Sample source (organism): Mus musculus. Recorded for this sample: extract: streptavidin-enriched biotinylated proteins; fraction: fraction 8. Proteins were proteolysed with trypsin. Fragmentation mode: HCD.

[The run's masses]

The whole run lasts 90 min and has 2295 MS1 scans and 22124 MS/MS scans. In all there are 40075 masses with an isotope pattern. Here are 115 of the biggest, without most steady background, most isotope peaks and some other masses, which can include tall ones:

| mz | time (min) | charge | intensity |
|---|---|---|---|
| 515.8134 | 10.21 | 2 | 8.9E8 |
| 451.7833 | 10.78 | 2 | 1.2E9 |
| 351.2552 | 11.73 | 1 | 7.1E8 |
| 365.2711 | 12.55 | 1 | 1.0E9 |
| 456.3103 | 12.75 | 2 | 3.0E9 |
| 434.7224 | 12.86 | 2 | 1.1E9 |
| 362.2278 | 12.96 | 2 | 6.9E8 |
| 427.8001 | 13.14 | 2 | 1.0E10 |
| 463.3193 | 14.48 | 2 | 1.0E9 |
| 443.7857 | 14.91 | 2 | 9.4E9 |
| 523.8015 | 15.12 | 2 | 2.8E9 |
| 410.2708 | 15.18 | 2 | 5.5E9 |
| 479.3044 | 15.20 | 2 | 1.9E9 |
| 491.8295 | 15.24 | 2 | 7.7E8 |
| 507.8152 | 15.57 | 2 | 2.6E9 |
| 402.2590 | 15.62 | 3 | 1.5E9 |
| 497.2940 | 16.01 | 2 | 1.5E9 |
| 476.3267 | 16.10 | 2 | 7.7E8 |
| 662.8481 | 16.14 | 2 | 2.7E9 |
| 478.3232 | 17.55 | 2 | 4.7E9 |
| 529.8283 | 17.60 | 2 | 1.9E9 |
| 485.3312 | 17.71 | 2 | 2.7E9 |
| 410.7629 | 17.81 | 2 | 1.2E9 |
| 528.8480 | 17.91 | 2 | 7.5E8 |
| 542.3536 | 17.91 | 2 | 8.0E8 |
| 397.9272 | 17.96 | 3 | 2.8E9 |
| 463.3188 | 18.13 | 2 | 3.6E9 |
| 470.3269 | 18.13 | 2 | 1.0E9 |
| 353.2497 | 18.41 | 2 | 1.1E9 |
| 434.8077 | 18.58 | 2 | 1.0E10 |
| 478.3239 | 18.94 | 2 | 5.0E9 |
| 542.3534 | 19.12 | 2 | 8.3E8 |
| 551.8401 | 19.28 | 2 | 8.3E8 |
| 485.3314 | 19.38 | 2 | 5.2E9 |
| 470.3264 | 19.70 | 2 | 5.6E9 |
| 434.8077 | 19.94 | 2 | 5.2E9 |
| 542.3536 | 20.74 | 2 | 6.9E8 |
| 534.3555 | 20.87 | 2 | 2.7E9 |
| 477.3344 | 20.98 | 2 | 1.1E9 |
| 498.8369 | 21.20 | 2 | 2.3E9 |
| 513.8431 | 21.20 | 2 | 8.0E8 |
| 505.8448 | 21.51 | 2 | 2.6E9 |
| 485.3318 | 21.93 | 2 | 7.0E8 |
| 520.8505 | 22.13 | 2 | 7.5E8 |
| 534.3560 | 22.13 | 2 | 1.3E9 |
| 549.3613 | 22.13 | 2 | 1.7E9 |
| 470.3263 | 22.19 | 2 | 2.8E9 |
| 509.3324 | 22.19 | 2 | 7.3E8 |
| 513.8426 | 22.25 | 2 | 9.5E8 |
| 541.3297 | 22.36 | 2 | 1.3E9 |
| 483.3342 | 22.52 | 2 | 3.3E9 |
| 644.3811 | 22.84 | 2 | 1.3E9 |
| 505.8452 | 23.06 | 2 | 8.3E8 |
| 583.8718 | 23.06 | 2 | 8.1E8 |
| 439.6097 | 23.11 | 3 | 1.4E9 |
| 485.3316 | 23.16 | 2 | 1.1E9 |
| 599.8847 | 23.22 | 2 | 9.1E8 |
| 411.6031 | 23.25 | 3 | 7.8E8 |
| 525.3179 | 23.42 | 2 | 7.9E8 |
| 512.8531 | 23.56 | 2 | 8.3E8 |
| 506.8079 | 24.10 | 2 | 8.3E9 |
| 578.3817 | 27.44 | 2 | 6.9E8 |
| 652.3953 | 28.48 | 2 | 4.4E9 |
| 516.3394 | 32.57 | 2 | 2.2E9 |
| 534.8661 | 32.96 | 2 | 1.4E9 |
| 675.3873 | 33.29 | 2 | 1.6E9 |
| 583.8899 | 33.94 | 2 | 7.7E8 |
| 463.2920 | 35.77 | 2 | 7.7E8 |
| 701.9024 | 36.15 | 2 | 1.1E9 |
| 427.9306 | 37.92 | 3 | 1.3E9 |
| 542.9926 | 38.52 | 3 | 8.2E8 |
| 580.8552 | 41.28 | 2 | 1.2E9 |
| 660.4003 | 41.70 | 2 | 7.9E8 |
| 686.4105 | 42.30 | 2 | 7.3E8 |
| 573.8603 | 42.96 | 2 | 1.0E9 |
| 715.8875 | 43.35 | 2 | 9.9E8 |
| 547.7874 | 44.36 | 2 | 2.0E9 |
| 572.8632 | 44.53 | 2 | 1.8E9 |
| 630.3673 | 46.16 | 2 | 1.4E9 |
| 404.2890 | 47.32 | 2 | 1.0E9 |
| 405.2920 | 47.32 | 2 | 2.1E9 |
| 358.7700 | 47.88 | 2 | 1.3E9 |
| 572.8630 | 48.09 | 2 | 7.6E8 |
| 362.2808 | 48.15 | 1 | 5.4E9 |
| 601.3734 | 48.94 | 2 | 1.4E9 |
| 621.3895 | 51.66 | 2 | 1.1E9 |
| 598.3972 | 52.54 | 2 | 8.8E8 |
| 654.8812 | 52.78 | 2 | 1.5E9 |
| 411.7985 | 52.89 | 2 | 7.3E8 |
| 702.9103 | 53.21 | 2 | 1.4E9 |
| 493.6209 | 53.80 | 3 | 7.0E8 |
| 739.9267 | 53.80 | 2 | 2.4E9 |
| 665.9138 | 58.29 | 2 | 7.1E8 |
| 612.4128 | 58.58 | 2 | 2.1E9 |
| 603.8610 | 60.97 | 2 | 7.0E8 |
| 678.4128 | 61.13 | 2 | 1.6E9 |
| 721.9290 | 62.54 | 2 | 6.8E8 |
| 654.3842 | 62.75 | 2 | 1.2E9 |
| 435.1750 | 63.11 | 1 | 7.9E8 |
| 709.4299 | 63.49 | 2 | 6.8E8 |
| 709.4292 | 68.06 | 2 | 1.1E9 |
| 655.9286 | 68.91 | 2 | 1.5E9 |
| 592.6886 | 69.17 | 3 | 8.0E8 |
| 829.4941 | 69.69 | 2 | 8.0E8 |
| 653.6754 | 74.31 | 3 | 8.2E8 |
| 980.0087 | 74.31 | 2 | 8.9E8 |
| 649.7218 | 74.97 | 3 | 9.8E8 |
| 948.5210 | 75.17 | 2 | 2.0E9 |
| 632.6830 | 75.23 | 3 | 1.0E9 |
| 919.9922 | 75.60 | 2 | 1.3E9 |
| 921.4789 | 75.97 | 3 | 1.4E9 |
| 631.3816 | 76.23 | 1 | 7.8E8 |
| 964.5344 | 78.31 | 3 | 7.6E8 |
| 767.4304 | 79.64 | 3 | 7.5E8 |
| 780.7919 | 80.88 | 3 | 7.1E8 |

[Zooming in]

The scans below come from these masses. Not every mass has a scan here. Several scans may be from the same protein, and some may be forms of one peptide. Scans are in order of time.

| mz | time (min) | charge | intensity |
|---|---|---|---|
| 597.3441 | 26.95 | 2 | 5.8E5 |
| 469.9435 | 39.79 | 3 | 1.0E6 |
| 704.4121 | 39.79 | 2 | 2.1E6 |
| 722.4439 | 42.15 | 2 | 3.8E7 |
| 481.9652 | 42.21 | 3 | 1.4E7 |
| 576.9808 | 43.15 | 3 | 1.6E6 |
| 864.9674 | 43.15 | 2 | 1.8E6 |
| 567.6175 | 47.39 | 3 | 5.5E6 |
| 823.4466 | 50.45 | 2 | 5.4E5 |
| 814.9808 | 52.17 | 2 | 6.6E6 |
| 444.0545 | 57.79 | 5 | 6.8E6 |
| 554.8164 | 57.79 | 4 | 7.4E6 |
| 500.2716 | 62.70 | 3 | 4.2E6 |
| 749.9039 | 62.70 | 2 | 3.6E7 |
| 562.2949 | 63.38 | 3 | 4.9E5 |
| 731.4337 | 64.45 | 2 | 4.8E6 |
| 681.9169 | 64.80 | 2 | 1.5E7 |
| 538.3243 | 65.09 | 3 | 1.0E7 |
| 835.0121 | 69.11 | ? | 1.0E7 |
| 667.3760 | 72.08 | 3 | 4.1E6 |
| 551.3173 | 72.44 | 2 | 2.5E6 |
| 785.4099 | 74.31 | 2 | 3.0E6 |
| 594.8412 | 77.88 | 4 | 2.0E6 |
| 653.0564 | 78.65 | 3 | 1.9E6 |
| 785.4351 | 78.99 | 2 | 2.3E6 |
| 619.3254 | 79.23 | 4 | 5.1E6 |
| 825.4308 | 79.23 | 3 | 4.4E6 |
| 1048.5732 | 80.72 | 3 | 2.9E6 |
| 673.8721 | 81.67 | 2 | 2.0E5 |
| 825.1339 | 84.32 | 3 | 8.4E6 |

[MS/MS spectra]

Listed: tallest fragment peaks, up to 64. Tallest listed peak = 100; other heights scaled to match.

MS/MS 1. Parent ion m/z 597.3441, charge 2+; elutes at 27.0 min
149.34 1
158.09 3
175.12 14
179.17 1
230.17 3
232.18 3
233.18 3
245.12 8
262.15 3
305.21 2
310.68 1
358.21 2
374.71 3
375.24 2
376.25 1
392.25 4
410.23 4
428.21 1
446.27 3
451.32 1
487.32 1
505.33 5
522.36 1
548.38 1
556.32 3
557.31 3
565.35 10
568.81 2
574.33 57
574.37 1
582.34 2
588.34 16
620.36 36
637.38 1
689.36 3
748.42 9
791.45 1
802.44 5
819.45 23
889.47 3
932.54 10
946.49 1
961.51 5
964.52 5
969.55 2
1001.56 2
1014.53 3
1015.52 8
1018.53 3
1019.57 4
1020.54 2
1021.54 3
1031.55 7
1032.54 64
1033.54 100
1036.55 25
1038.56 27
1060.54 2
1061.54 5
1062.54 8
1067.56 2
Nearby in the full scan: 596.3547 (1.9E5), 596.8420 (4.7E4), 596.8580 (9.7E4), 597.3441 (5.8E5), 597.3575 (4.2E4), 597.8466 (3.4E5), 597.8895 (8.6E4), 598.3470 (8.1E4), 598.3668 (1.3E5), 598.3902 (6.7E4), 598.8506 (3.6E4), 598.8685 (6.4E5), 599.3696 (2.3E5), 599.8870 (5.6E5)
Peptide call: [TMTpro]-SLDQAISR
Estimated confidence: confident
What each peak is:
mz,ion
158.09,y1-NH3
175.12,y1
245.12,y2-NH3
262.15,y2
305.21,cleaved tag
358.21,y3-NH3
375.24,y3
392.25,b1
428.21,internal LDQA
446.27,y4
487.32,b2-H2O
505.33,b2
556.32,y5-H2O
557.31,y5-NH3
574.33,y5
588.34,precursor-H2O 2+
620.36,b3
689.36,y6
748.42,b4
791.45,a5
802.44,y7
819.45,b5
932.54,b6
1001.56,b7-H2O
1019.57,b7

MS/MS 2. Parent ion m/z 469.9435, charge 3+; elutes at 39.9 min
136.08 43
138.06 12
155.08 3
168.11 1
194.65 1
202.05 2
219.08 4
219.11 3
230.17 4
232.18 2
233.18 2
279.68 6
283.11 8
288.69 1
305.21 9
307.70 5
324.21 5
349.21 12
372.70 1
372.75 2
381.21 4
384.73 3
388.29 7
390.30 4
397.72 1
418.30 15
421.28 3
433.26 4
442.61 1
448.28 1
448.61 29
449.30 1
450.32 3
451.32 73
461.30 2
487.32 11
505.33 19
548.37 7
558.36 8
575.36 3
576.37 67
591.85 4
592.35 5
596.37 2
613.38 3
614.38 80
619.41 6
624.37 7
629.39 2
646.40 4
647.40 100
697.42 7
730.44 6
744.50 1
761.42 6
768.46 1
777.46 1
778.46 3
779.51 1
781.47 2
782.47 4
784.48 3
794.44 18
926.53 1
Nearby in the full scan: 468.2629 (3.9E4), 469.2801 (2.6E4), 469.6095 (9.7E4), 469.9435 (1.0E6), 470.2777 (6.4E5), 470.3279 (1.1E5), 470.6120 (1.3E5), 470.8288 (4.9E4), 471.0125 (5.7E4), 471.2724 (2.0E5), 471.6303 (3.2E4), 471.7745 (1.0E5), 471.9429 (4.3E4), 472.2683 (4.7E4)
Peptide call: [TMTpro]-ISAAM[Oxidation]YK[TMTpro]
Estimated confidence: confident
What each peak is:
mz,ion
136.08,imm(Y)
219.08,internal AM[Oxidation]
305.21,cleaved tag
307.70,y2 2+
349.21,y3-CH4SO 2+
372.70,y3-NH3 2+
381.21,y3 2+
390.30,a1
418.30,b1
448.61,precursor-CH4SO 3+
451.32,y1
487.32,b2-H2O
505.33,b2
548.37,a3
558.36,b3-H2O
576.37,b3
596.37,y2-H2O
614.38,y2
619.41,a4
629.39,b4-H2O
647.40,b4
697.42,y3-CH4SO
730.44,b5-CH4SO
761.42,y3
768.46,y4-CH4SO
794.44,b5
926.53,y6-CH4SO

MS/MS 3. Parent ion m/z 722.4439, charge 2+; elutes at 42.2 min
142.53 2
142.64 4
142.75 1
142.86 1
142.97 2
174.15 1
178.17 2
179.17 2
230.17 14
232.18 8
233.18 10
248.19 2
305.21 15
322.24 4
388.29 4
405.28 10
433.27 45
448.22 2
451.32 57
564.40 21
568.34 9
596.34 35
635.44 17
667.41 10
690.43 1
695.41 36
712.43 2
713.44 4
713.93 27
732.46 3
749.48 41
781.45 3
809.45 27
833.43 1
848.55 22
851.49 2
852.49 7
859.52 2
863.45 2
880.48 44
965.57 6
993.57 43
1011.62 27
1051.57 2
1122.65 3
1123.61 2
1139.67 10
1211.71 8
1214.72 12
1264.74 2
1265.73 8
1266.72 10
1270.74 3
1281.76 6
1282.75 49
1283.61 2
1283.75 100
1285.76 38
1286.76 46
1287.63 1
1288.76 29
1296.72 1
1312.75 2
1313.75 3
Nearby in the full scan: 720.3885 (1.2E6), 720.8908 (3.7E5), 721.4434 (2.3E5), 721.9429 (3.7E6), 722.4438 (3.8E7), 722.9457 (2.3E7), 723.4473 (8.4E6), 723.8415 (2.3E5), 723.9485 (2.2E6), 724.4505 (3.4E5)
Peptide call: [TMTpro]-QYVNAIK[TMTpro]
Estimated confidence: confident
What each peak is:
mz,ion
305.21,cleaved tag
405.28,a1
433.27,b1
448.22,internal YVNA
451.32,y1
564.40,y2
568.34,a2
596.34,b2
635.44,y3
667.41,a3
695.41,b3
713.44,precursor-H2O 2+
713.93,precursor-NH3 2+
732.46,y4-NH3
749.48,y4
781.45,a4
809.45,b4
848.55,y5
852.49,a5
863.45,b5-NH3
880.48,b5
965.57,a6
993.57,b6
1011.62,y6

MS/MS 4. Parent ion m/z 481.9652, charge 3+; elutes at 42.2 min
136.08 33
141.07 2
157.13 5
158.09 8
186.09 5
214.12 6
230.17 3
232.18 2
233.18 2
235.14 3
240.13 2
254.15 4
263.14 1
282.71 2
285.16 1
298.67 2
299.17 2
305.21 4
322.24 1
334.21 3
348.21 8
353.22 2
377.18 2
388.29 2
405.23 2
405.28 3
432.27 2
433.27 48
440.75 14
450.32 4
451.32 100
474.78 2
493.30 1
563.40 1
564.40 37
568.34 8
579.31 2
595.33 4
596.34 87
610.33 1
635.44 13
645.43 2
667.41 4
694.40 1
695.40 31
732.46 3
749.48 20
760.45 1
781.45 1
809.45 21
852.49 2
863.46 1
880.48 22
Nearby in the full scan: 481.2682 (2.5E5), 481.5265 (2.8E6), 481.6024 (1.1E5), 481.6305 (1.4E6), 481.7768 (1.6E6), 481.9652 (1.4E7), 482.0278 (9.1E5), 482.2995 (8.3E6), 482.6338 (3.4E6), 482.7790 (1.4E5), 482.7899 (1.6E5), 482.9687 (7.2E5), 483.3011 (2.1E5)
The same neutral mass as scan 3, at another charge and at about the same time. The peaks in common include that scan's b2, b3, b4, b5, y1, y2, y3 and y4.
Peptide call: [TMTpro]-QYVNAIK[TMTpro]
Estimated confidence: confident
What each peak is:
mz,ion
136.08,imm(Y)
158.09,internal NA-CO
186.09,internal NA
214.12,internal VN
235.14,internal YV-CO
263.14,internal YV
282.71,y2 2+
285.16,internal VNA
299.17,internal NAI
305.21,cleaved tag
377.18,internal YVN
405.28,a1
433.27,b1
451.32,y1
564.40,y2
568.34,a2
579.31,b2-NH3
596.34,b2
635.44,y3
667.41,a3
695.40,b3
732.46,y4-NH3
749.48,y4
781.45,a4
809.45,b4
852.49,a5
863.46,b5-NH3
880.48,b5

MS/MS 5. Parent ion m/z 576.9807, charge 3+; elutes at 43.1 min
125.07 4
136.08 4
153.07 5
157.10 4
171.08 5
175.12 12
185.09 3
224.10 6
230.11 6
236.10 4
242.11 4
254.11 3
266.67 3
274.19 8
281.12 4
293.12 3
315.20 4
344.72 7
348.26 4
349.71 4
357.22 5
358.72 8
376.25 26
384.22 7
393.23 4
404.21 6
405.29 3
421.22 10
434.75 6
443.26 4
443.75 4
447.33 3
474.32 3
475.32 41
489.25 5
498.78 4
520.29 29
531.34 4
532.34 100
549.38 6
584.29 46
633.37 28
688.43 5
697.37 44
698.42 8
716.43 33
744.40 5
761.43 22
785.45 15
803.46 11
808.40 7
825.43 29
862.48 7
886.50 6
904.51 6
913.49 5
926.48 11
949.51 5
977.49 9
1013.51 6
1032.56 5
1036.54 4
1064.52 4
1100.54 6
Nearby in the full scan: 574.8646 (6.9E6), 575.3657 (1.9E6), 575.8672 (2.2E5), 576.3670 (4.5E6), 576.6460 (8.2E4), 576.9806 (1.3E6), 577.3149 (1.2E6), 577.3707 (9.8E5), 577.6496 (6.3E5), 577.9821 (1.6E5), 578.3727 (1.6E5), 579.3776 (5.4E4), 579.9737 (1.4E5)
Peptide call: [TMTpro]-AVGPSSTQLYM[Oxidation]VR
Estimated confidence: confident
What each peak is:
mz,ion
136.08,imm(Y)
157.10,internal VG
175.12,y1
185.09,internal PS
224.10,internal GPS-H2O
230.11,internal TQ
242.11,internal GPS
274.19,y2
348.26,a1
357.22,y3-CH4SO
376.25,b1
421.22,y3
447.33,a2
475.32,b2
520.29,y4-CH4SO
532.34,b3
584.29,y4
633.37,y5-CH4SO
688.43,a5
697.37,y5
698.42,b5-H2O
716.43,b5
761.43,y6-CH4SO
785.45,b6-H2O
803.46,b6
808.40,y6-NH3
825.43,y6
862.48,y7-CH4SO
886.50,b7-H2O
904.51,b7
926.48,y7
949.51,y8-CH4SO
1013.51,y8
1032.56,b8
1036.54,y9-CH4SO
1100.54,y9

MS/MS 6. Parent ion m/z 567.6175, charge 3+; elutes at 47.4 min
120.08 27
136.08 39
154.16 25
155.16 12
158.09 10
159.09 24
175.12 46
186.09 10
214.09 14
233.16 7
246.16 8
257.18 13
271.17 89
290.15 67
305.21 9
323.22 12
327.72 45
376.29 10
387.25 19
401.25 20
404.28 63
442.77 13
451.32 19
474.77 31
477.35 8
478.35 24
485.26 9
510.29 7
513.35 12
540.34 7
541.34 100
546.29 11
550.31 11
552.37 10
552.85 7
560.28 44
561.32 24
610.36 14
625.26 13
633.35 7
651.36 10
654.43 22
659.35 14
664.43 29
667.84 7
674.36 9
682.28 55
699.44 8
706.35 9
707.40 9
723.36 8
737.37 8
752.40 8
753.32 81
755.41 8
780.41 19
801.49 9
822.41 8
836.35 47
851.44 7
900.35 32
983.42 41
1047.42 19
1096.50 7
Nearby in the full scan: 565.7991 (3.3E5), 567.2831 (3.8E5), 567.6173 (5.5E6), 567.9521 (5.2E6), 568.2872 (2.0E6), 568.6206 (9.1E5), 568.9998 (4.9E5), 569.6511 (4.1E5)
Peptide call: [TMTpro]-VHLFM[Oxidation]AGGYDDR
Estimated confidence: confident
What each peak is:
mz,ion
120.08,imm(F)
136.08,imm(Y)
158.09,y1-NH3
175.12,y1
186.09,internal AGG
271.17,b2 2+
290.15,y2
305.21,cleaved tag
327.72,b3 2+
376.29,a1
401.25,b4 2+
404.28,b1
474.77,b5 2+
510.29,b6 2+
513.35,a2
541.34,b2
546.29,precursor-CH4SO 3+
625.26,y5
654.43,b3
682.28,y6
706.35,b10 2+
753.32,y7
801.49,b4
836.35,y8-CH4SO
900.35,y8
983.42,y9-CH4SO
1047.42,y9
1096.50,y10-CH4SO

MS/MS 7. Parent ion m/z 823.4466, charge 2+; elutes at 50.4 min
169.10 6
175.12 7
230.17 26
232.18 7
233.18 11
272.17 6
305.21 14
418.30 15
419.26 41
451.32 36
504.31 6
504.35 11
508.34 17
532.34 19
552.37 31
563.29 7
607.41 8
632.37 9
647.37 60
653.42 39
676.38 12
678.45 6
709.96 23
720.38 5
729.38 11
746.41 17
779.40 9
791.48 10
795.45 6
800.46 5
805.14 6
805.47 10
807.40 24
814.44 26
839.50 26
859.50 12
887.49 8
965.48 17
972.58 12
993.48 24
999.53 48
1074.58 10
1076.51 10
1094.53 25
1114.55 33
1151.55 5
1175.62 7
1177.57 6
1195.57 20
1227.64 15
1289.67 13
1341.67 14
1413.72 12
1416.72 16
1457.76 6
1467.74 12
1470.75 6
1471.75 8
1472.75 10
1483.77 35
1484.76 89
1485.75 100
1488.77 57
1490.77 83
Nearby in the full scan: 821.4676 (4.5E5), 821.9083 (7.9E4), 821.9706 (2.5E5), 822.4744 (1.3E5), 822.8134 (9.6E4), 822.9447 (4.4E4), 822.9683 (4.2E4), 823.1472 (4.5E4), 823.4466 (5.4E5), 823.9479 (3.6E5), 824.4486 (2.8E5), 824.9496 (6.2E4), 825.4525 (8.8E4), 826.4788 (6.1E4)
Peptide call: [TMTpro]-NIDC[Carbamidomethyl]WTTK[TMTpro]
Estimated confidence: confident
What each peak is:
mz,ion
305.21,cleaved tag
419.26,b1
451.32,y1
504.35,a2
532.34,b2
552.37,y2
647.37,b3
653.42,y3
779.40,a4
807.40,b4
814.44,precursor-H2O 2+
839.50,y4
965.48,a5
993.48,b5
999.53,y5
1076.51,b6-H2O
1094.53,b6
1114.55,y6
1177.57,b7-H2O
1195.57,b7
1227.64,y7

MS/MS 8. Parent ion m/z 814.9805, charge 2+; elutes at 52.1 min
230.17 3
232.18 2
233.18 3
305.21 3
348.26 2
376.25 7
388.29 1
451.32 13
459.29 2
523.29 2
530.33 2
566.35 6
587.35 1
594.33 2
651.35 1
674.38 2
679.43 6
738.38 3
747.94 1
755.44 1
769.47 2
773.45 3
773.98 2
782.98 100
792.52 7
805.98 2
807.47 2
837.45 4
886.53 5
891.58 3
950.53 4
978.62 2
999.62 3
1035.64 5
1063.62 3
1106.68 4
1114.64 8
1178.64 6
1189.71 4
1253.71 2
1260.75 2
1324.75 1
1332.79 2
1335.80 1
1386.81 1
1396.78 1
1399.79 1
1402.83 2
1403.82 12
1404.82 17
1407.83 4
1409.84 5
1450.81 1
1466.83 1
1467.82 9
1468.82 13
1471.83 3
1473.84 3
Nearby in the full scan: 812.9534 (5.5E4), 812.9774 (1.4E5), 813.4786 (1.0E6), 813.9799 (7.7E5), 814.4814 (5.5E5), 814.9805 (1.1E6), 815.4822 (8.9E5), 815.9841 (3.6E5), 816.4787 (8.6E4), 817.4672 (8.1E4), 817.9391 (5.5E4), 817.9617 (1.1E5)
Peptide call: [TMTpro]-AM[Oxidation]AGSVLLDK[TMTpro]
Estimated confidence: confident
What each peak is:
mz,ion
305.21,cleaved tag
348.26,a1
376.25,b1
451.32,y1
459.29,b2-CH4SO
523.29,b2
530.33,b3-CH4SO
566.35,y2
587.35,b4-CH4SO
594.33,b3
651.35,b4
674.38,b5-CH4SO
679.43,y3
738.38,b5
773.45,b6-CH4SO
782.98,precursor-CH4SO 2+
792.52,y4
805.98,precursor-H2O 2+
837.45,b6
886.53,b7-CH4SO
891.58,y5
950.53,b7
978.62,y6
999.62,b8-CH4SO
1035.64,y7
1063.62,b8
1106.68,y8
1114.64,b9-CH4SO
1178.64,b9
1189.71,y9-CH4SO
1253.71,y9

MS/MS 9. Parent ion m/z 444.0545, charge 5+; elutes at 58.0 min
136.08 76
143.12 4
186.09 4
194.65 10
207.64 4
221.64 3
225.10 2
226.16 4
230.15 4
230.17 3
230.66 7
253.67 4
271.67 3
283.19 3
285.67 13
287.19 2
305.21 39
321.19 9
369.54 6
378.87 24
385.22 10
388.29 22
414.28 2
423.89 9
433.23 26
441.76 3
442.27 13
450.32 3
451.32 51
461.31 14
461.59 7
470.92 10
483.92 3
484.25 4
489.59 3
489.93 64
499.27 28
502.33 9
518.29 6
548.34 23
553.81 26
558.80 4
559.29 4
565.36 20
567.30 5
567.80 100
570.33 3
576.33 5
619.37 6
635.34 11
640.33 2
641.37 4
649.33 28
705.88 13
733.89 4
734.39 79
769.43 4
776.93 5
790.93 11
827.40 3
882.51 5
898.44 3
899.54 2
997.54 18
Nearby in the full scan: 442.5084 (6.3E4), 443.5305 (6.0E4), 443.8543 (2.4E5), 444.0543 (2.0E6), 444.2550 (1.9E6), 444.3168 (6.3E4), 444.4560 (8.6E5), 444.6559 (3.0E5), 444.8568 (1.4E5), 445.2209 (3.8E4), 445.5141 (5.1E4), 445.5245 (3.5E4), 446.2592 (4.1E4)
Peptide call: [TMTpro]-HQAQIDHYLGLANK[TMTpro]
Estimated confidence: confident
What each peak is:
mz,ion
136.08,imm(Y)
186.09,internal AN
221.64,b1 2+
226.16,y1 2+
283.19,y2 2+
285.67,b2 2+
305.21,cleaved tag
321.19,b3 2+
378.87,b7 3+
385.22,b4 2+
414.28,a1
433.23,b8 3+
441.76,b5 2+
442.27,b1
451.32,y1
470.92,b9 3+
489.93,b10 3+
499.27,b6 2+
548.34,y2-NH3
558.80,b7-H2O 2+
559.29,b7-NH3 2+
565.36,y2
567.80,b7 2+
570.33,b2
619.37,y3-NH3
640.33,b8-H2O 2+
641.37,b3
649.33,b8 2+
705.88,b9 2+
734.39,b10 2+
769.43,b4
790.93,b11 2+
882.51,b5
997.54,b6

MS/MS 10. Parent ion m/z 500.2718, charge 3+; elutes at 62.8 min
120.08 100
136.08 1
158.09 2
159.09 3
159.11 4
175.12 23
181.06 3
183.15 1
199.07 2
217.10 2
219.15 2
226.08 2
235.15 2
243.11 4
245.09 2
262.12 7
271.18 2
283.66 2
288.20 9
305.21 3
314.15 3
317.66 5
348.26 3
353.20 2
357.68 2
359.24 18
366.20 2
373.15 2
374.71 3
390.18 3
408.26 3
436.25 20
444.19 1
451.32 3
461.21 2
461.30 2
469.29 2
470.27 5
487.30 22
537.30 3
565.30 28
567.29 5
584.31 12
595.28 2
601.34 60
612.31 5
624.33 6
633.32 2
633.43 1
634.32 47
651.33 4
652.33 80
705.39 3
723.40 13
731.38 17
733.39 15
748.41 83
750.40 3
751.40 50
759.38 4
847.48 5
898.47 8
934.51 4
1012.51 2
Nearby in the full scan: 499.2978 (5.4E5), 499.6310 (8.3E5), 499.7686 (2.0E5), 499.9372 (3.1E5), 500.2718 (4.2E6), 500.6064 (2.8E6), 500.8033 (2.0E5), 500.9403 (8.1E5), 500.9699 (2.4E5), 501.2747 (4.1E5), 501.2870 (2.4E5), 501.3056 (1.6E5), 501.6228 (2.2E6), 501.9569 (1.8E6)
Peptide call: [TMTpro]-MESVFNQAIR
Estimated confidence: confident
What each peak is:
mz,ion
120.08,imm(F)
158.09,y1-NH3
175.12,y1
243.11,internal NQ
262.12,internal FN
271.18,y2-NH3
288.20,y2
305.21,cleaved tag
314.15,internal NQA
359.24,y3
366.20,y6-NH3 2+
374.71,y6 2+
390.18,internal FNQ
408.26,a1
436.25,b1
461.21,internal FNQA
469.29,y4-H2O
470.27,y4-NH3
487.30,y4
537.30,a2
565.30,b2
584.31,y5-NH3
601.34,y5
624.33,a3
634.32,b3-H2O
652.33,b3
723.40,a4
731.38,y6-NH3
733.39,b4-H2O
748.41,y6
751.40,b4
847.48,y7
898.47,b5
934.51,y8
1012.51,b6

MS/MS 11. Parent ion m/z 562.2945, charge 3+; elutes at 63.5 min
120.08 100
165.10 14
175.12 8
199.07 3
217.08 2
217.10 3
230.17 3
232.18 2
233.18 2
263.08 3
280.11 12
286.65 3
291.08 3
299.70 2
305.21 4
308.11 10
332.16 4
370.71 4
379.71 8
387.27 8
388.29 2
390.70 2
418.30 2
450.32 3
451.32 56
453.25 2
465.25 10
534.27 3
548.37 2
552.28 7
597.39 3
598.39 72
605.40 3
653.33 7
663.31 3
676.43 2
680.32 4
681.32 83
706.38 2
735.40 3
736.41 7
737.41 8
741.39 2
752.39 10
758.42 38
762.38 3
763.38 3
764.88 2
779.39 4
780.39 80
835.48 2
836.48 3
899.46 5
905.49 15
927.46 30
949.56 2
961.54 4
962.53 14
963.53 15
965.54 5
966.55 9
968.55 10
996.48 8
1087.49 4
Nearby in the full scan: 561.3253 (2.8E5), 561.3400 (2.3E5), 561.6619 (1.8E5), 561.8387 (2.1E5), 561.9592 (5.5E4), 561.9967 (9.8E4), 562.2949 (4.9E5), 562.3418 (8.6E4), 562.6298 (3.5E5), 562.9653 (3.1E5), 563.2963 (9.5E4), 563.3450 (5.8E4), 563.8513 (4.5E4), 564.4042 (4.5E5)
Peptide call: [TMTpro]-C[Carbamidomethyl]SEVFC[Carbamidomethyl]FK[TMTpro]
Estimated confidence: confident
What each peak is:
mz,ion
120.08,imm(F)
199.07,internal SE-H2O
217.08,internal SE
280.11,internal FC[Carbamidomethyl]-CO
299.70,y2 2+
305.21,cleaved tag
308.11,internal FC[Carbamidomethyl]
379.71,y3 2+
451.32,y1
453.25,y4 2+
465.25,b1
534.27,b2-H2O
552.28,b2
598.39,y2
653.33,a3
663.31,b3-H2O
681.32,b3
741.39,y3-NH3
752.39,a4
758.42,y3
762.38,b4-H2O
780.39,b4
899.46,a5
905.49,y4
927.46,b5
1087.49,b6

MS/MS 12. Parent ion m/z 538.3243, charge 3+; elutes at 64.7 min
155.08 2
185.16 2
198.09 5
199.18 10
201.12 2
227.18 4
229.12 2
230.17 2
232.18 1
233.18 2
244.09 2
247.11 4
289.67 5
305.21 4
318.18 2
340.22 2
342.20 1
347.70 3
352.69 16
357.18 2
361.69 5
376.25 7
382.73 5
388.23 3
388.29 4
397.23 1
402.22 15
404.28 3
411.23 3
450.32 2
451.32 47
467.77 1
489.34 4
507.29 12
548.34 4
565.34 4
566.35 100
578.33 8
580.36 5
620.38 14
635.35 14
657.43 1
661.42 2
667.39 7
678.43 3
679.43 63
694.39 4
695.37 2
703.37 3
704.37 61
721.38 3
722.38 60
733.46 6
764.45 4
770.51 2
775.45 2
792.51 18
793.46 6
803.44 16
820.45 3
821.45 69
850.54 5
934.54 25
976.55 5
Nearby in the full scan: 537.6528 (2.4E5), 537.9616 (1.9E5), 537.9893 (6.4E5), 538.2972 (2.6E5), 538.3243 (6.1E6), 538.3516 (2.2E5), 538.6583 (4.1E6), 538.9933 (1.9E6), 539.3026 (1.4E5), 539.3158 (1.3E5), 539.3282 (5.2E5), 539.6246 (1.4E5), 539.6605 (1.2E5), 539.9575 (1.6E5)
Against scan 8, the neutral mass is about 16.00 Da lighter. Shared peaks include scan 8's b1, y1, y2, y3 and y4. Shifted by that mass: that scan's b2 to 507.29, b3 to 578.33, b4 to 635.35, b5 to 722.38, b6 to 821.45.
Peptide call: [TMTpro]-AMAGSVLLDK[TMTpro]
Estimated confidence: confident
What each peak is:
mz,ion
199.18,internal LL-CO
201.12,internal LD-CO
227.18,internal LL
229.12,internal LD
305.21,cleaved tag
340.22,y3 2+
342.20,internal LLD
376.25,b1
451.32,y1
507.29,b2
548.34,y2-H2O
566.35,y2
578.33,b3
635.35,b4
661.42,y3-H2O
679.43,y3
694.39,a5
704.37,b5-H2O
722.38,b5
792.51,y4
793.46,a6
803.44,b6-H2O
821.45,b6
934.54,b7

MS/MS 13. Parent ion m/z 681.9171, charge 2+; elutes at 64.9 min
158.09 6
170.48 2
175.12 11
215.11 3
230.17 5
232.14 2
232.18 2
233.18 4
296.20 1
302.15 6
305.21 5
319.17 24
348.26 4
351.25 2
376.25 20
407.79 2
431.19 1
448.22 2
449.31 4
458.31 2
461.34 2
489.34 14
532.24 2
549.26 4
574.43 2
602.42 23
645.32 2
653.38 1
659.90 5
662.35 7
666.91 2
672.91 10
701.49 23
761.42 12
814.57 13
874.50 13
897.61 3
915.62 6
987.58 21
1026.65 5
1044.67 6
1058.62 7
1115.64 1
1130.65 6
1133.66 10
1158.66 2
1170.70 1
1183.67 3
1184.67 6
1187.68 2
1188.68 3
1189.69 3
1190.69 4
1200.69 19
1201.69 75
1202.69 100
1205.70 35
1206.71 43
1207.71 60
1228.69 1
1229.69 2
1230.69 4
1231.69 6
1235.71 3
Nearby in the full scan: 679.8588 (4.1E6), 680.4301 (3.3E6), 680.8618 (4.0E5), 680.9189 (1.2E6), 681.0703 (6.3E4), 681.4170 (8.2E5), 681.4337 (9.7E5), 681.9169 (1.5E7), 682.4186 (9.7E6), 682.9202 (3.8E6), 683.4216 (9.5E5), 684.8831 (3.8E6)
Peptide call: no confident match

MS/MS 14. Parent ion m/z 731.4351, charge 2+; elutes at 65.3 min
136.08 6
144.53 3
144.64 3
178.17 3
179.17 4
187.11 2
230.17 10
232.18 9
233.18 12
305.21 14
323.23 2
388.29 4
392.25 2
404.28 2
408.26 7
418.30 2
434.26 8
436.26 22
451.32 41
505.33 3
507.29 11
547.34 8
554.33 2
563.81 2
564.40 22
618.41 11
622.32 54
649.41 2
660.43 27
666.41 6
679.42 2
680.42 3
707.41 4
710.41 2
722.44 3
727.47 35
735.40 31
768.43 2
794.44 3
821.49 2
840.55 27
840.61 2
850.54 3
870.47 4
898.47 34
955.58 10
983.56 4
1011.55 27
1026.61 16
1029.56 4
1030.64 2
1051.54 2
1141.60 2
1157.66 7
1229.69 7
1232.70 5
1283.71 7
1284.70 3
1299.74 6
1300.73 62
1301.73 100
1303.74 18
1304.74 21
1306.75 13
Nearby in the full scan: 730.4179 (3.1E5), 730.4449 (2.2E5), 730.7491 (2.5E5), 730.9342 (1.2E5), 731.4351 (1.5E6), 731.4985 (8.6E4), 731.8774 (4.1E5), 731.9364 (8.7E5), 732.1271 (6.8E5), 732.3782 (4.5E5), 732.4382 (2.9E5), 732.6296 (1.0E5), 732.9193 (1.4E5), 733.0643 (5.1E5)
Peptide call: [TMTpro]-MADIYLK[TMTpro]
Estimated confidence: confident
What each peak is:
mz,ion
136.08,imm(Y)
305.21,cleaved tag
408.26,a1
436.26,b1
451.32,y1
507.29,b2
564.40,y2
622.32,b3
707.41,a4
722.44,precursor-H2O 2+
727.47,y3
735.40,b4
840.55,y4
870.47,a5
898.47,b5
955.58,y5
983.56,a6
1011.55,b6
1026.61,y6

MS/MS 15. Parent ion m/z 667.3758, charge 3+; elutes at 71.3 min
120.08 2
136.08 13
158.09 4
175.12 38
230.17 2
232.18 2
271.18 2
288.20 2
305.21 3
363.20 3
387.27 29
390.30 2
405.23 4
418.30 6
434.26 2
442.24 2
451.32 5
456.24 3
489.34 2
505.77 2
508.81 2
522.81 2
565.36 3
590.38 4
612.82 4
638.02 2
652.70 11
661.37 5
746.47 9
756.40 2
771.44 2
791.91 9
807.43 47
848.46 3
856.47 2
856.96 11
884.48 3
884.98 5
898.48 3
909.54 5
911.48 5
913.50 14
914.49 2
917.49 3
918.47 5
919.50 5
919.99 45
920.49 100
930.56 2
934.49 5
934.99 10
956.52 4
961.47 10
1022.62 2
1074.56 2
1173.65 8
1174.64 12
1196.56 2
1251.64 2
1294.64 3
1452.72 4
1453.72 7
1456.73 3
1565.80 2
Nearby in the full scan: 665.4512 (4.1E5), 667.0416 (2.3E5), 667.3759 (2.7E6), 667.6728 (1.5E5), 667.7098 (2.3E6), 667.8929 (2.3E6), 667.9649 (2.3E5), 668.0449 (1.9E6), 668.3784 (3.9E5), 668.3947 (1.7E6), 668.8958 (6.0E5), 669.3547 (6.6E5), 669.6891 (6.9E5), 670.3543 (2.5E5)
Peptide call: [TMTpro]-IATVGYLPTQQDVLR, carrying a sodium ion in place of a proton (+21.982 Da) at an undetermined site
Estimated confidence: fairly confident
What each peak is:
mz,ion
136.08,imm(Y)
158.09,y1-NH3
175.12,y1
271.18,y2-NH3
288.20,y2
305.21,cleaved tag
387.27,y3
390.30,a1
418.30,b1
489.34,b2
590.38,b3
661.37,precursor-H2O 3+
746.47,b5
756.40,y13 2+
791.91,y14 2+
909.54,b6
961.47,y8-NH3
1022.62,b7
1074.56,y9-NH3
1294.64,y11-NH3
1565.80,y14-NH3

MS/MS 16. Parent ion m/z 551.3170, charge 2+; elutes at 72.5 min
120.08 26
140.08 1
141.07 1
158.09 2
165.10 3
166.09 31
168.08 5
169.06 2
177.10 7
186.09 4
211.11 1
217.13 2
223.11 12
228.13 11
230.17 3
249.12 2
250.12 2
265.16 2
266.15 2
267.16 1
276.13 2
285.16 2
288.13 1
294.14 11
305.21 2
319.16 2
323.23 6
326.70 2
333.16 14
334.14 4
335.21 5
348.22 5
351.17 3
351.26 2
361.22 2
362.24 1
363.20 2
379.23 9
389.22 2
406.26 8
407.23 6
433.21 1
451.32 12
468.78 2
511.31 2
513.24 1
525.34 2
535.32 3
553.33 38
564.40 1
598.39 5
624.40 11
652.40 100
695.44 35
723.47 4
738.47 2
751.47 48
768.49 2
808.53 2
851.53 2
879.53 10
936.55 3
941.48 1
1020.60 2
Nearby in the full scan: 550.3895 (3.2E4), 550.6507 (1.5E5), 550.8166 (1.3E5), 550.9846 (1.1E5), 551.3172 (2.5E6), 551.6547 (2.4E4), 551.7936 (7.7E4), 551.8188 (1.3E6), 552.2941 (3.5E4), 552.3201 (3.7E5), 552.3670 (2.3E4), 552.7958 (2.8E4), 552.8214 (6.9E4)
Peptide call: [TMTpro]-TFVVQGF
Estimated confidence: confident
What each peak is:
mz,ion
120.08,imm(F)
158.09,internal QG-CO
166.09,y1
186.09,internal QG
223.11,y2
228.13,internal VQ
285.16,internal VQG
305.21,cleaved tag
333.16,y3-H2O
334.14,y3-NH3
351.17,y3
406.26,b1
433.21,y4-NH3
525.34,a2
535.32,b2-H2O
553.33,b2
624.40,a3
652.40,b3
723.47,a4
751.47,b4
851.53,a5
879.53,b5
936.55,b6

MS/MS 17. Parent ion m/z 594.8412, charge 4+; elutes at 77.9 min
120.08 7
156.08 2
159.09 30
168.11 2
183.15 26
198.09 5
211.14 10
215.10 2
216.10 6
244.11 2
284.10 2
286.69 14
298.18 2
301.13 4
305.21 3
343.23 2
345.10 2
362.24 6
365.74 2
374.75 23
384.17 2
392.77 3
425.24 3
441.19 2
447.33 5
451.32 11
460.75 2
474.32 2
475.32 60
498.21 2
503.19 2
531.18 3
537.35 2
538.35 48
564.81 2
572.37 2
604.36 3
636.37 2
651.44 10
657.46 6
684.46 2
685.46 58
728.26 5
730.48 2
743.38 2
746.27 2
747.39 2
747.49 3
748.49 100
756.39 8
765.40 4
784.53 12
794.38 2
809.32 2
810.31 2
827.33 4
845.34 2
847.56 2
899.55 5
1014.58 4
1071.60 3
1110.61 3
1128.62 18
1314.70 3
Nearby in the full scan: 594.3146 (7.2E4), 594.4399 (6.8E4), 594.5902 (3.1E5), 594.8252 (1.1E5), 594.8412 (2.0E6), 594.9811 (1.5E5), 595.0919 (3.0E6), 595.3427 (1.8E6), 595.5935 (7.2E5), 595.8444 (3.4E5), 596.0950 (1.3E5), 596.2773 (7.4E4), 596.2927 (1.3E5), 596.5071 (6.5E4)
Peptide call: [TMTpro]-GLPLVDDGGWNTVPISK[TMTpro]
Estimated confidence: confident
What each peak is:
mz,ion
159.09,imm(W)
183.15,internal LP-CO
198.09,internal NT-H2O
211.14,internal LP
215.10,internal VD
216.10,internal NT
244.11,internal GW
298.18,internal TVP
301.13,internal WN
305.21,cleaved tag
345.10,internal DDGG
362.24,b1
365.74,y4-H2O 2+
374.75,y4 2+
425.24,internal PLVD
447.33,a2
451.32,y1
475.32,b2
538.35,y2
572.37,b3
651.44,y3
657.46,a4
685.46,b4
730.48,y4-H2O
748.49,y4
784.53,b5
847.56,y5
899.55,b6
1014.58,b7
1071.60,b8
1110.61,b9-H2O
1128.62,b9
1314.70,b10

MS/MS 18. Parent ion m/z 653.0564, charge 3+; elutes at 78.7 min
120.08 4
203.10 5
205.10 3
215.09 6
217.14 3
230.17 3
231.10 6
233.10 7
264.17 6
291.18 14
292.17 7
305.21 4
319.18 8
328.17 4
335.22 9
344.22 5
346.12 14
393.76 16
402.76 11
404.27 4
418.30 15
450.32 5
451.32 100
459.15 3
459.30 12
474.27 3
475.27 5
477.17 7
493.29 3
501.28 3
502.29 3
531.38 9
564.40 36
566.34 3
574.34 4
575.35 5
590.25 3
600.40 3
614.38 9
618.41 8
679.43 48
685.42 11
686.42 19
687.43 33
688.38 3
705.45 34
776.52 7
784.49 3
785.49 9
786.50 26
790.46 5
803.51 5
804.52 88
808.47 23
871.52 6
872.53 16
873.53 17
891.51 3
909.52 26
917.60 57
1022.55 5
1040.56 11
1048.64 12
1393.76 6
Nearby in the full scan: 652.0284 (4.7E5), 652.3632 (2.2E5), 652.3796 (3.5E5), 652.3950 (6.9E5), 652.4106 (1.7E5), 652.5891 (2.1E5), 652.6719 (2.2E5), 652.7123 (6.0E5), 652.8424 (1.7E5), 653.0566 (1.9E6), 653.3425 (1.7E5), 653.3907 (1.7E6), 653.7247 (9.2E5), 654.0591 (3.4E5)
Peptide call: [TMTpro]-IISSVIMTEDIK[TMTpro]
Estimated confidence: confident
What each peak is:
mz,ion
203.10,internal TE-CO
205.10,internal MT-CO
215.09,internal MT-H2O
231.10,internal TE
233.10,internal MT
305.21,cleaved tag
346.12,internal TED
418.30,b1
451.32,y1
477.17,internal MTED
531.38,b2
564.40,y2
600.40,b3-H2O
618.41,b3
679.43,y3
687.43,b4-H2O
705.45,b4
776.52,a5
786.50,b5-H2O
790.46,y4-H2O
804.52,b5
808.47,y4
891.51,y5-H2O
909.52,y5
917.60,b6
1022.55,y6-H2O
1040.56,y6
1048.64,b7
1393.76,b10

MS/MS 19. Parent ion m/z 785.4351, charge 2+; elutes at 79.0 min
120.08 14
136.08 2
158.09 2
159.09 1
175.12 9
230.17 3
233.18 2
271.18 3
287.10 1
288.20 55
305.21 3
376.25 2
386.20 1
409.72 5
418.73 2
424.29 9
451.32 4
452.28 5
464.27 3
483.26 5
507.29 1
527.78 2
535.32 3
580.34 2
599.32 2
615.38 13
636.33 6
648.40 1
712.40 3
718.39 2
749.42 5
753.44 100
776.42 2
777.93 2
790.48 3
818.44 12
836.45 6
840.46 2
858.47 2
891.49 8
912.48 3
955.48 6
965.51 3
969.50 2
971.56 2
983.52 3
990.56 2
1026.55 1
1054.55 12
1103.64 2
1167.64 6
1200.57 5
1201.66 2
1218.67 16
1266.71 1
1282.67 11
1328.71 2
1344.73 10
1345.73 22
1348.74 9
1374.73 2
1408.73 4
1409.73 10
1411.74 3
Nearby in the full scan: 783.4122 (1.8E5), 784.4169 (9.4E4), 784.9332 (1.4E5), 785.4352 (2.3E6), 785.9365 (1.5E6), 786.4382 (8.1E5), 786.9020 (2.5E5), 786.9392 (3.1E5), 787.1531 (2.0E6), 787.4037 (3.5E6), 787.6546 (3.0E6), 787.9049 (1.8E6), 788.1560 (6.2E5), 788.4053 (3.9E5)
Peptide call: [TMTpro]-FM[Oxidation]LQDVLDLR
Estimated confidence: fairly confident
What each peak is:
mz,ion
120.08,imm(F)
158.09,y1-NH3
175.12,y1
271.18,y2-NH3
288.20,y2
305.21,cleaved tag
386.20,y3-NH3
424.29,a1
452.28,b1
535.32,b2-CH4SO
599.32,b2
615.38,y5
648.40,b3-CH4SO
712.40,b3
753.44,precursor-CH4SO 2+
776.42,precursor-H2O 2+
840.46,b4
858.47,y7
891.49,b5-CH4SO
955.48,b5
971.56,y8
990.56,b6-CH4SO
1026.55,a6
1054.55,b6
1103.64,b7-CH4SO
1167.64,b7
1218.67,b8-CH4SO
1282.67,b8

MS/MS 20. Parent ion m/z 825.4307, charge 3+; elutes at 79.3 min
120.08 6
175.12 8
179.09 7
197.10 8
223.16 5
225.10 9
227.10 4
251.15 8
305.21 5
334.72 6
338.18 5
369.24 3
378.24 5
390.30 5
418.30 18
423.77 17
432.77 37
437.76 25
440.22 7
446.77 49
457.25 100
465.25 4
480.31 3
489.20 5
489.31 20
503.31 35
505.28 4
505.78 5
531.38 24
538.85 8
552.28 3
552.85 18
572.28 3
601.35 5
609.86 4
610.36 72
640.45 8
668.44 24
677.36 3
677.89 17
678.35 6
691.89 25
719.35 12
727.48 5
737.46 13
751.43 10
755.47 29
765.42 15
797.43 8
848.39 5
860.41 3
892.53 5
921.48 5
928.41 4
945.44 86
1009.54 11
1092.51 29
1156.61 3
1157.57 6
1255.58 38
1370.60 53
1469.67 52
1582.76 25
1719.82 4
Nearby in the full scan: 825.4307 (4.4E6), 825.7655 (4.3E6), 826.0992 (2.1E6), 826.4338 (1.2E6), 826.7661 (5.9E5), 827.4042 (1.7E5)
Peptide call: [TMTpro]-ILHSHLVDYFPEFDGPQR
Estimated confidence: confident
What each peak is:
mz,ion
120.08,imm(F)
175.12,y1
197.10,internal HS-CO
223.16,internal LH-CO
225.10,internal HS
227.10,internal PE
251.15,internal LH
305.21,cleaved tag
334.72,b3 2+
338.18,internal LHS
369.24,b4-H2O 2+
378.24,b4 2+
390.30,a1
418.30,b1
437.76,b5-H2O 2+
440.22,y4-NH3
446.77,b5 2+
457.25,y4
465.25,internal HLVD
489.20,internal PEFD
503.31,b6 2+
531.38,b2
552.85,b7 2+
572.28,y5
601.35,b8-H2O 2+
610.36,b8 2+
640.45,a3
668.44,b3
691.89,b9 2+
719.35,y6
727.48,a4
737.46,b4-H2O
755.47,b4
765.42,b10 2+
848.39,y7
860.41,y14 2+
892.53,b5
928.41,y8-NH3
945.44,y8
1092.51,y9
1255.58,y10
1370.60,y11
1469.67,y12
1582.76,y13
1719.82,y14

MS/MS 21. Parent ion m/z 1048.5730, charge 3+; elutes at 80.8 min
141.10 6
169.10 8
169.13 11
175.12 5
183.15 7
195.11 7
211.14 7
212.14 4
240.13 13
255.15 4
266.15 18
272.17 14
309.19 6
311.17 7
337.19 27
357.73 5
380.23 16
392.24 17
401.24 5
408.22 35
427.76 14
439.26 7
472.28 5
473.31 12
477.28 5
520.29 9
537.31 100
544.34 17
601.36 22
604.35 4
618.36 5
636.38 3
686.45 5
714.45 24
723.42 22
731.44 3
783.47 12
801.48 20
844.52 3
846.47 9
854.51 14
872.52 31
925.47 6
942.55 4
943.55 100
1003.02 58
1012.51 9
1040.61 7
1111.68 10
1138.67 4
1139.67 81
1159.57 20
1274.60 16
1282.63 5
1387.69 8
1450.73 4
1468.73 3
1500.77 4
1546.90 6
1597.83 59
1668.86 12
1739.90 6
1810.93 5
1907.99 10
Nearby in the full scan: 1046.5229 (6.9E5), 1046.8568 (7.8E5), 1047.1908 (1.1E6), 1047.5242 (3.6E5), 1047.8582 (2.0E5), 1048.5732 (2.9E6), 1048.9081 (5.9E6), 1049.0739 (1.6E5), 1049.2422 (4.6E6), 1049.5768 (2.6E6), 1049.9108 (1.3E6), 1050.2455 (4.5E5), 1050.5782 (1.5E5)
Peptide call: [TMTpro]-PAAGLSAAPVPPAAAPLLDFSSDSVPPAPR
Estimated confidence: confident
What each peak is:
mz,ion
141.10,internal AP-CO
169.10,internal AP
175.12,y1
183.15,internal PL-CO
195.11,internal PP
211.14,internal PL
240.13,internal AAP
255.15,y2-NH3
266.15,internal PPA
272.17,y2
311.17,internal PAAA
337.19,internal PPAA
408.22,internal PPAAA
439.26,internal PLLD
473.31,b2
520.29,y5-NH3
537.31,y5
544.34,b3
601.36,b4
636.38,y6
686.45,a5
714.45,b5
723.42,y7
783.47,b6-H2O
801.48,b6
844.52,a7
854.51,b7-H2O
872.52,b7
925.47,y9
943.55,b8
1003.02,y20 2+
1012.51,y10
1040.61,b9
1111.68,a10
1139.67,b10
1159.57,y11
1274.60,y12
1387.69,y13
1500.77,y14
1546.90,b15
1597.83,y15
1668.86,y16
1739.90,y17
1810.93,y18
1907.99,y19

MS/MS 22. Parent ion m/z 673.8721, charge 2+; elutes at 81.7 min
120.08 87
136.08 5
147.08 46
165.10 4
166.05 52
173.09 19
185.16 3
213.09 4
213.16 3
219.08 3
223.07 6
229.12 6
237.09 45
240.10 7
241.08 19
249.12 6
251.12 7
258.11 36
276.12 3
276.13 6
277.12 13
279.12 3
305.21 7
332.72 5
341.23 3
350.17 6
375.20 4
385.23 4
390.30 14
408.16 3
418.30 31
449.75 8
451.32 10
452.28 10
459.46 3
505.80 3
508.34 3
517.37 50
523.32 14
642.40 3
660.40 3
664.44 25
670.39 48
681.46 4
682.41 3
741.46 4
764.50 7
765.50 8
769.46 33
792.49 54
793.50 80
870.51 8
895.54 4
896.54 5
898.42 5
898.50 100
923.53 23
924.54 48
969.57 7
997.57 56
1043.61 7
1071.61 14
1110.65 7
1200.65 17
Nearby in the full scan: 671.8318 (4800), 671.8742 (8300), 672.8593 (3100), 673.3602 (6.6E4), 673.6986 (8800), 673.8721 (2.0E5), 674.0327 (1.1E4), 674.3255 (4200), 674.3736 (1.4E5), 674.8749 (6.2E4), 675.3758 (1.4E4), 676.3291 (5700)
Peptide call: [TMTpro]-FAFVEVIAM[Oxidation]
Estimated confidence: confident
What each peak is:
mz,ion
120.08,imm(F)
166.05,y1
173.09,y2-CH4SO
185.16,internal VI-CO
213.16,internal VI
219.08,y2-H2O
229.12,internal VE
237.09,y2
305.21,cleaved tag
350.17,y3
452.28,b1
523.32,b2
642.40,a3
670.39,b3
741.46,a4
769.46,b4
870.51,a5
898.50,b5
969.57,a6
997.57,b6
1110.65,b7

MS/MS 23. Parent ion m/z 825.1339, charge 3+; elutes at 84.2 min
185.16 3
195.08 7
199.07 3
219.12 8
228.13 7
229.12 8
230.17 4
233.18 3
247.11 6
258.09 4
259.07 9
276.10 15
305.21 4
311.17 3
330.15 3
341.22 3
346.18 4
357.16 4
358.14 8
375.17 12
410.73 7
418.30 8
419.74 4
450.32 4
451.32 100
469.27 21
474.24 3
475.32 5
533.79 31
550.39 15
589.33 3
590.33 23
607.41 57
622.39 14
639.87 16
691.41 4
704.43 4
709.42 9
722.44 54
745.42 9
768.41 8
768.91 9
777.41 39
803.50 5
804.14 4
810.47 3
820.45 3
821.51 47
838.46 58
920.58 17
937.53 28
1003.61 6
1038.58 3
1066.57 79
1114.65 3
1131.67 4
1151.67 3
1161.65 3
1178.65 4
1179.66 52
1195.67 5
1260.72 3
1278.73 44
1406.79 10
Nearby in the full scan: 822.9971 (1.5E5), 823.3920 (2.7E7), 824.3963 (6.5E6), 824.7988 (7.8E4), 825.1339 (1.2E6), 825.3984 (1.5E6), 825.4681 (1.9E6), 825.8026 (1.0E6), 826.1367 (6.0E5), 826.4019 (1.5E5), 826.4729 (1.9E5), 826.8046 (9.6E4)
Peptide call: [TMTpro]-LGFSEVELVQM[Oxidation]VVDGVK[TMTpro]
Estimated confidence: confident
What each peak is:
mz,ion
219.12,internal M[Oxidation]V-CO
228.13,internal VQ
229.12,internal EV
247.11,internal M[Oxidation]V
276.10,internal QM[Oxidation]
305.21,cleaved tag
341.22,internal LVQ
346.18,internal M[Oxidation]VV
375.17,internal VQM[Oxidation]
418.30,b1
451.32,y1
474.24,internal VQM[Oxidation]V
475.32,b2
550.39,y2
589.33,y8-H2O 2+
607.41,y3
622.39,b3
691.41,b4-H2O
704.43,y4-H2O
709.42,b4
722.44,y4
803.50,y5-H2O
810.47,a5
820.45,b5-H2O
821.51,y5
838.46,b5
920.58,y6
937.53,b6
1003.61,y7-CH4SO
1038.58,a7
1066.57,b7
1131.67,y8-CH4SO
1151.67,a8
1161.65,b8-H2O
1178.65,y8-NH3
1179.66,b8
1195.67,y8
1260.72,b9-H2O
1278.73,b9
1406.79,b10

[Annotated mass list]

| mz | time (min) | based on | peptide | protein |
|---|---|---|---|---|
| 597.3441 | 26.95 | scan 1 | [TMTpro]-SLDQAISR | Cyfip2 |
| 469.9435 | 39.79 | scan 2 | [TMTpro]-ISAAM[Oxidation]YK[TMTpro] | Cyfip2 |
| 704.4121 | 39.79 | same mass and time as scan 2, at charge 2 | [TMTpro]-ISAAM[Oxidation]YK[TMTpro] | Cyfip2 |
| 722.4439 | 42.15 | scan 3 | [TMTpro]-QYVNAIK[TMTpro] | Gna11 |
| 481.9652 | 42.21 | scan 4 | [TMTpro]-QYVNAIK[TMTpro] | Gna11 |
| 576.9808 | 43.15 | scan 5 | [TMTpro]-AVGPSSTQLYM[Oxidation]VR | Cyfip2 (or a close relative) |
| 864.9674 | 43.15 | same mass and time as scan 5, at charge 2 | [TMTpro]-AVGPSSTQLYM[Oxidation]VR | Cyfip2 (or a close relative) |
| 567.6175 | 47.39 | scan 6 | [TMTpro]-VHLFM[Oxidation]AGGYDDR | Alg2 |
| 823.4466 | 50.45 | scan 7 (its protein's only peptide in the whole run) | [TMTpro]-NIDC[Carbamidomethyl]WTTK[TMTpro] | Tmem87b (rests on one peptide) |
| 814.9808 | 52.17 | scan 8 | [TMTpro]-AM[Oxidation]AGSVLLDK[TMTpro] | Cyfip2 |
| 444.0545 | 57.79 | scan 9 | [TMTpro]-HQAQIDHYLGLANK[TMTpro] | Rtn4 |
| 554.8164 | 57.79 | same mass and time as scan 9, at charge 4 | [TMTpro]-HQAQIDHYLGLANK[TMTpro] | Rtn4 |
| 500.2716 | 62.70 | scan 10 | [TMTpro]-MESVFNQAIR | Cyfip2 |
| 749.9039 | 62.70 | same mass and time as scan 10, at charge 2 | [TMTpro]-MESVFNQAIR | Cyfip2 |
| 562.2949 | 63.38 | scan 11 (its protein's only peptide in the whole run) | [TMTpro]-C[Carbamidomethyl]SEVFC[Carbamidomethyl]FK[TMTpro] | Arih2 (rests on one peptide) |
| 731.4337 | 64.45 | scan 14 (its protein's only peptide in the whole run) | [TMTpro]-MADIYLK[TMTpro] | Ttc21b (rests on one peptide) |
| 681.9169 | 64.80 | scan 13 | unknown | - |
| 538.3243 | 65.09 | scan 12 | [TMTpro]-AMAGSVLLDK[TMTpro] | Cyfip2 |
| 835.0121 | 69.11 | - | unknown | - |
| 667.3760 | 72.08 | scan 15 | [TMTpro]-IATVGYLPTQQDVLR plus a sodium ion in place of a proton (+21.982 Da), site not determined | Gna11 |
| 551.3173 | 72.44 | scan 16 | [TMTpro]-TFVVQGF | Glud1 |
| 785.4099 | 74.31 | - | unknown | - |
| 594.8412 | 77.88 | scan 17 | [TMTpro]-GLPLVDDGGWNTVPISK[TMTpro] | Eif4g1 |
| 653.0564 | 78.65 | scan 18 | [TMTpro]-IISSVIMTEDIK[TMTpro] | Eif4g1 |
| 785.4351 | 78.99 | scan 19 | [TMTpro]-FM[Oxidation]LQDVLDLR | Eif4g1 (or a close relative) |
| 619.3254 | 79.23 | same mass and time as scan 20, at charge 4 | [TMTpro]-ILHSHLVDYFPEFDGPQR | Gna11 |
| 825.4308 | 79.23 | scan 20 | [TMTpro]-ILHSHLVDYFPEFDGPQR | Gna11 |
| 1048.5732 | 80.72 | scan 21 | [TMTpro]-PAAGLSAAPVPPAAAPLLDFSSDSVPPAPR | Rtn4 |
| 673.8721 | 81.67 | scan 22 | [TMTpro]-FAFVEVIAM[Oxidation] | Cyfip2 |
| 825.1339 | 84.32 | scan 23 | [TMTpro]-LGFSEVELVQM[Oxidation]VVDGVK[TMTpro] | Ckb |

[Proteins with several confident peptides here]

- Scans 1, 2, 5, 8, 10, 12 and 22: 6 peptides of Cytoplasmic FMR1-interacting protein 2 (Cyfip2, Q5SQX6). These scans cover residues 448-456, 467-476, 550-562, 715-724 and 771-785 of its 1253 residues. 1 of the peptides could also come from a close relative.
- Scans 3, 4, 15 and 20: 3 peptides of Guanine nucleotide-binding protein subunit alpha-11 (Gna11, P21278). These scans cover residues 127-133, 167-181 and 283-300 of its 359 residues.
- Scans 9 and 21: 2 peptides of Reticulon-4 (Rtn4, Q99P72). These scans cover residues 60-89 and 1128-1141 of its 1162 residues.
- Scans 17, 18 and 19: 3 peptides of Eukaryotic translation initiation factor 4 gamma 1 (Eif4g1, Q6NZJ6). These scans cover residues 719-730, 981-990 and 1047-1063 of its 1600 residues. 1 of the peptides could also come from a close relative.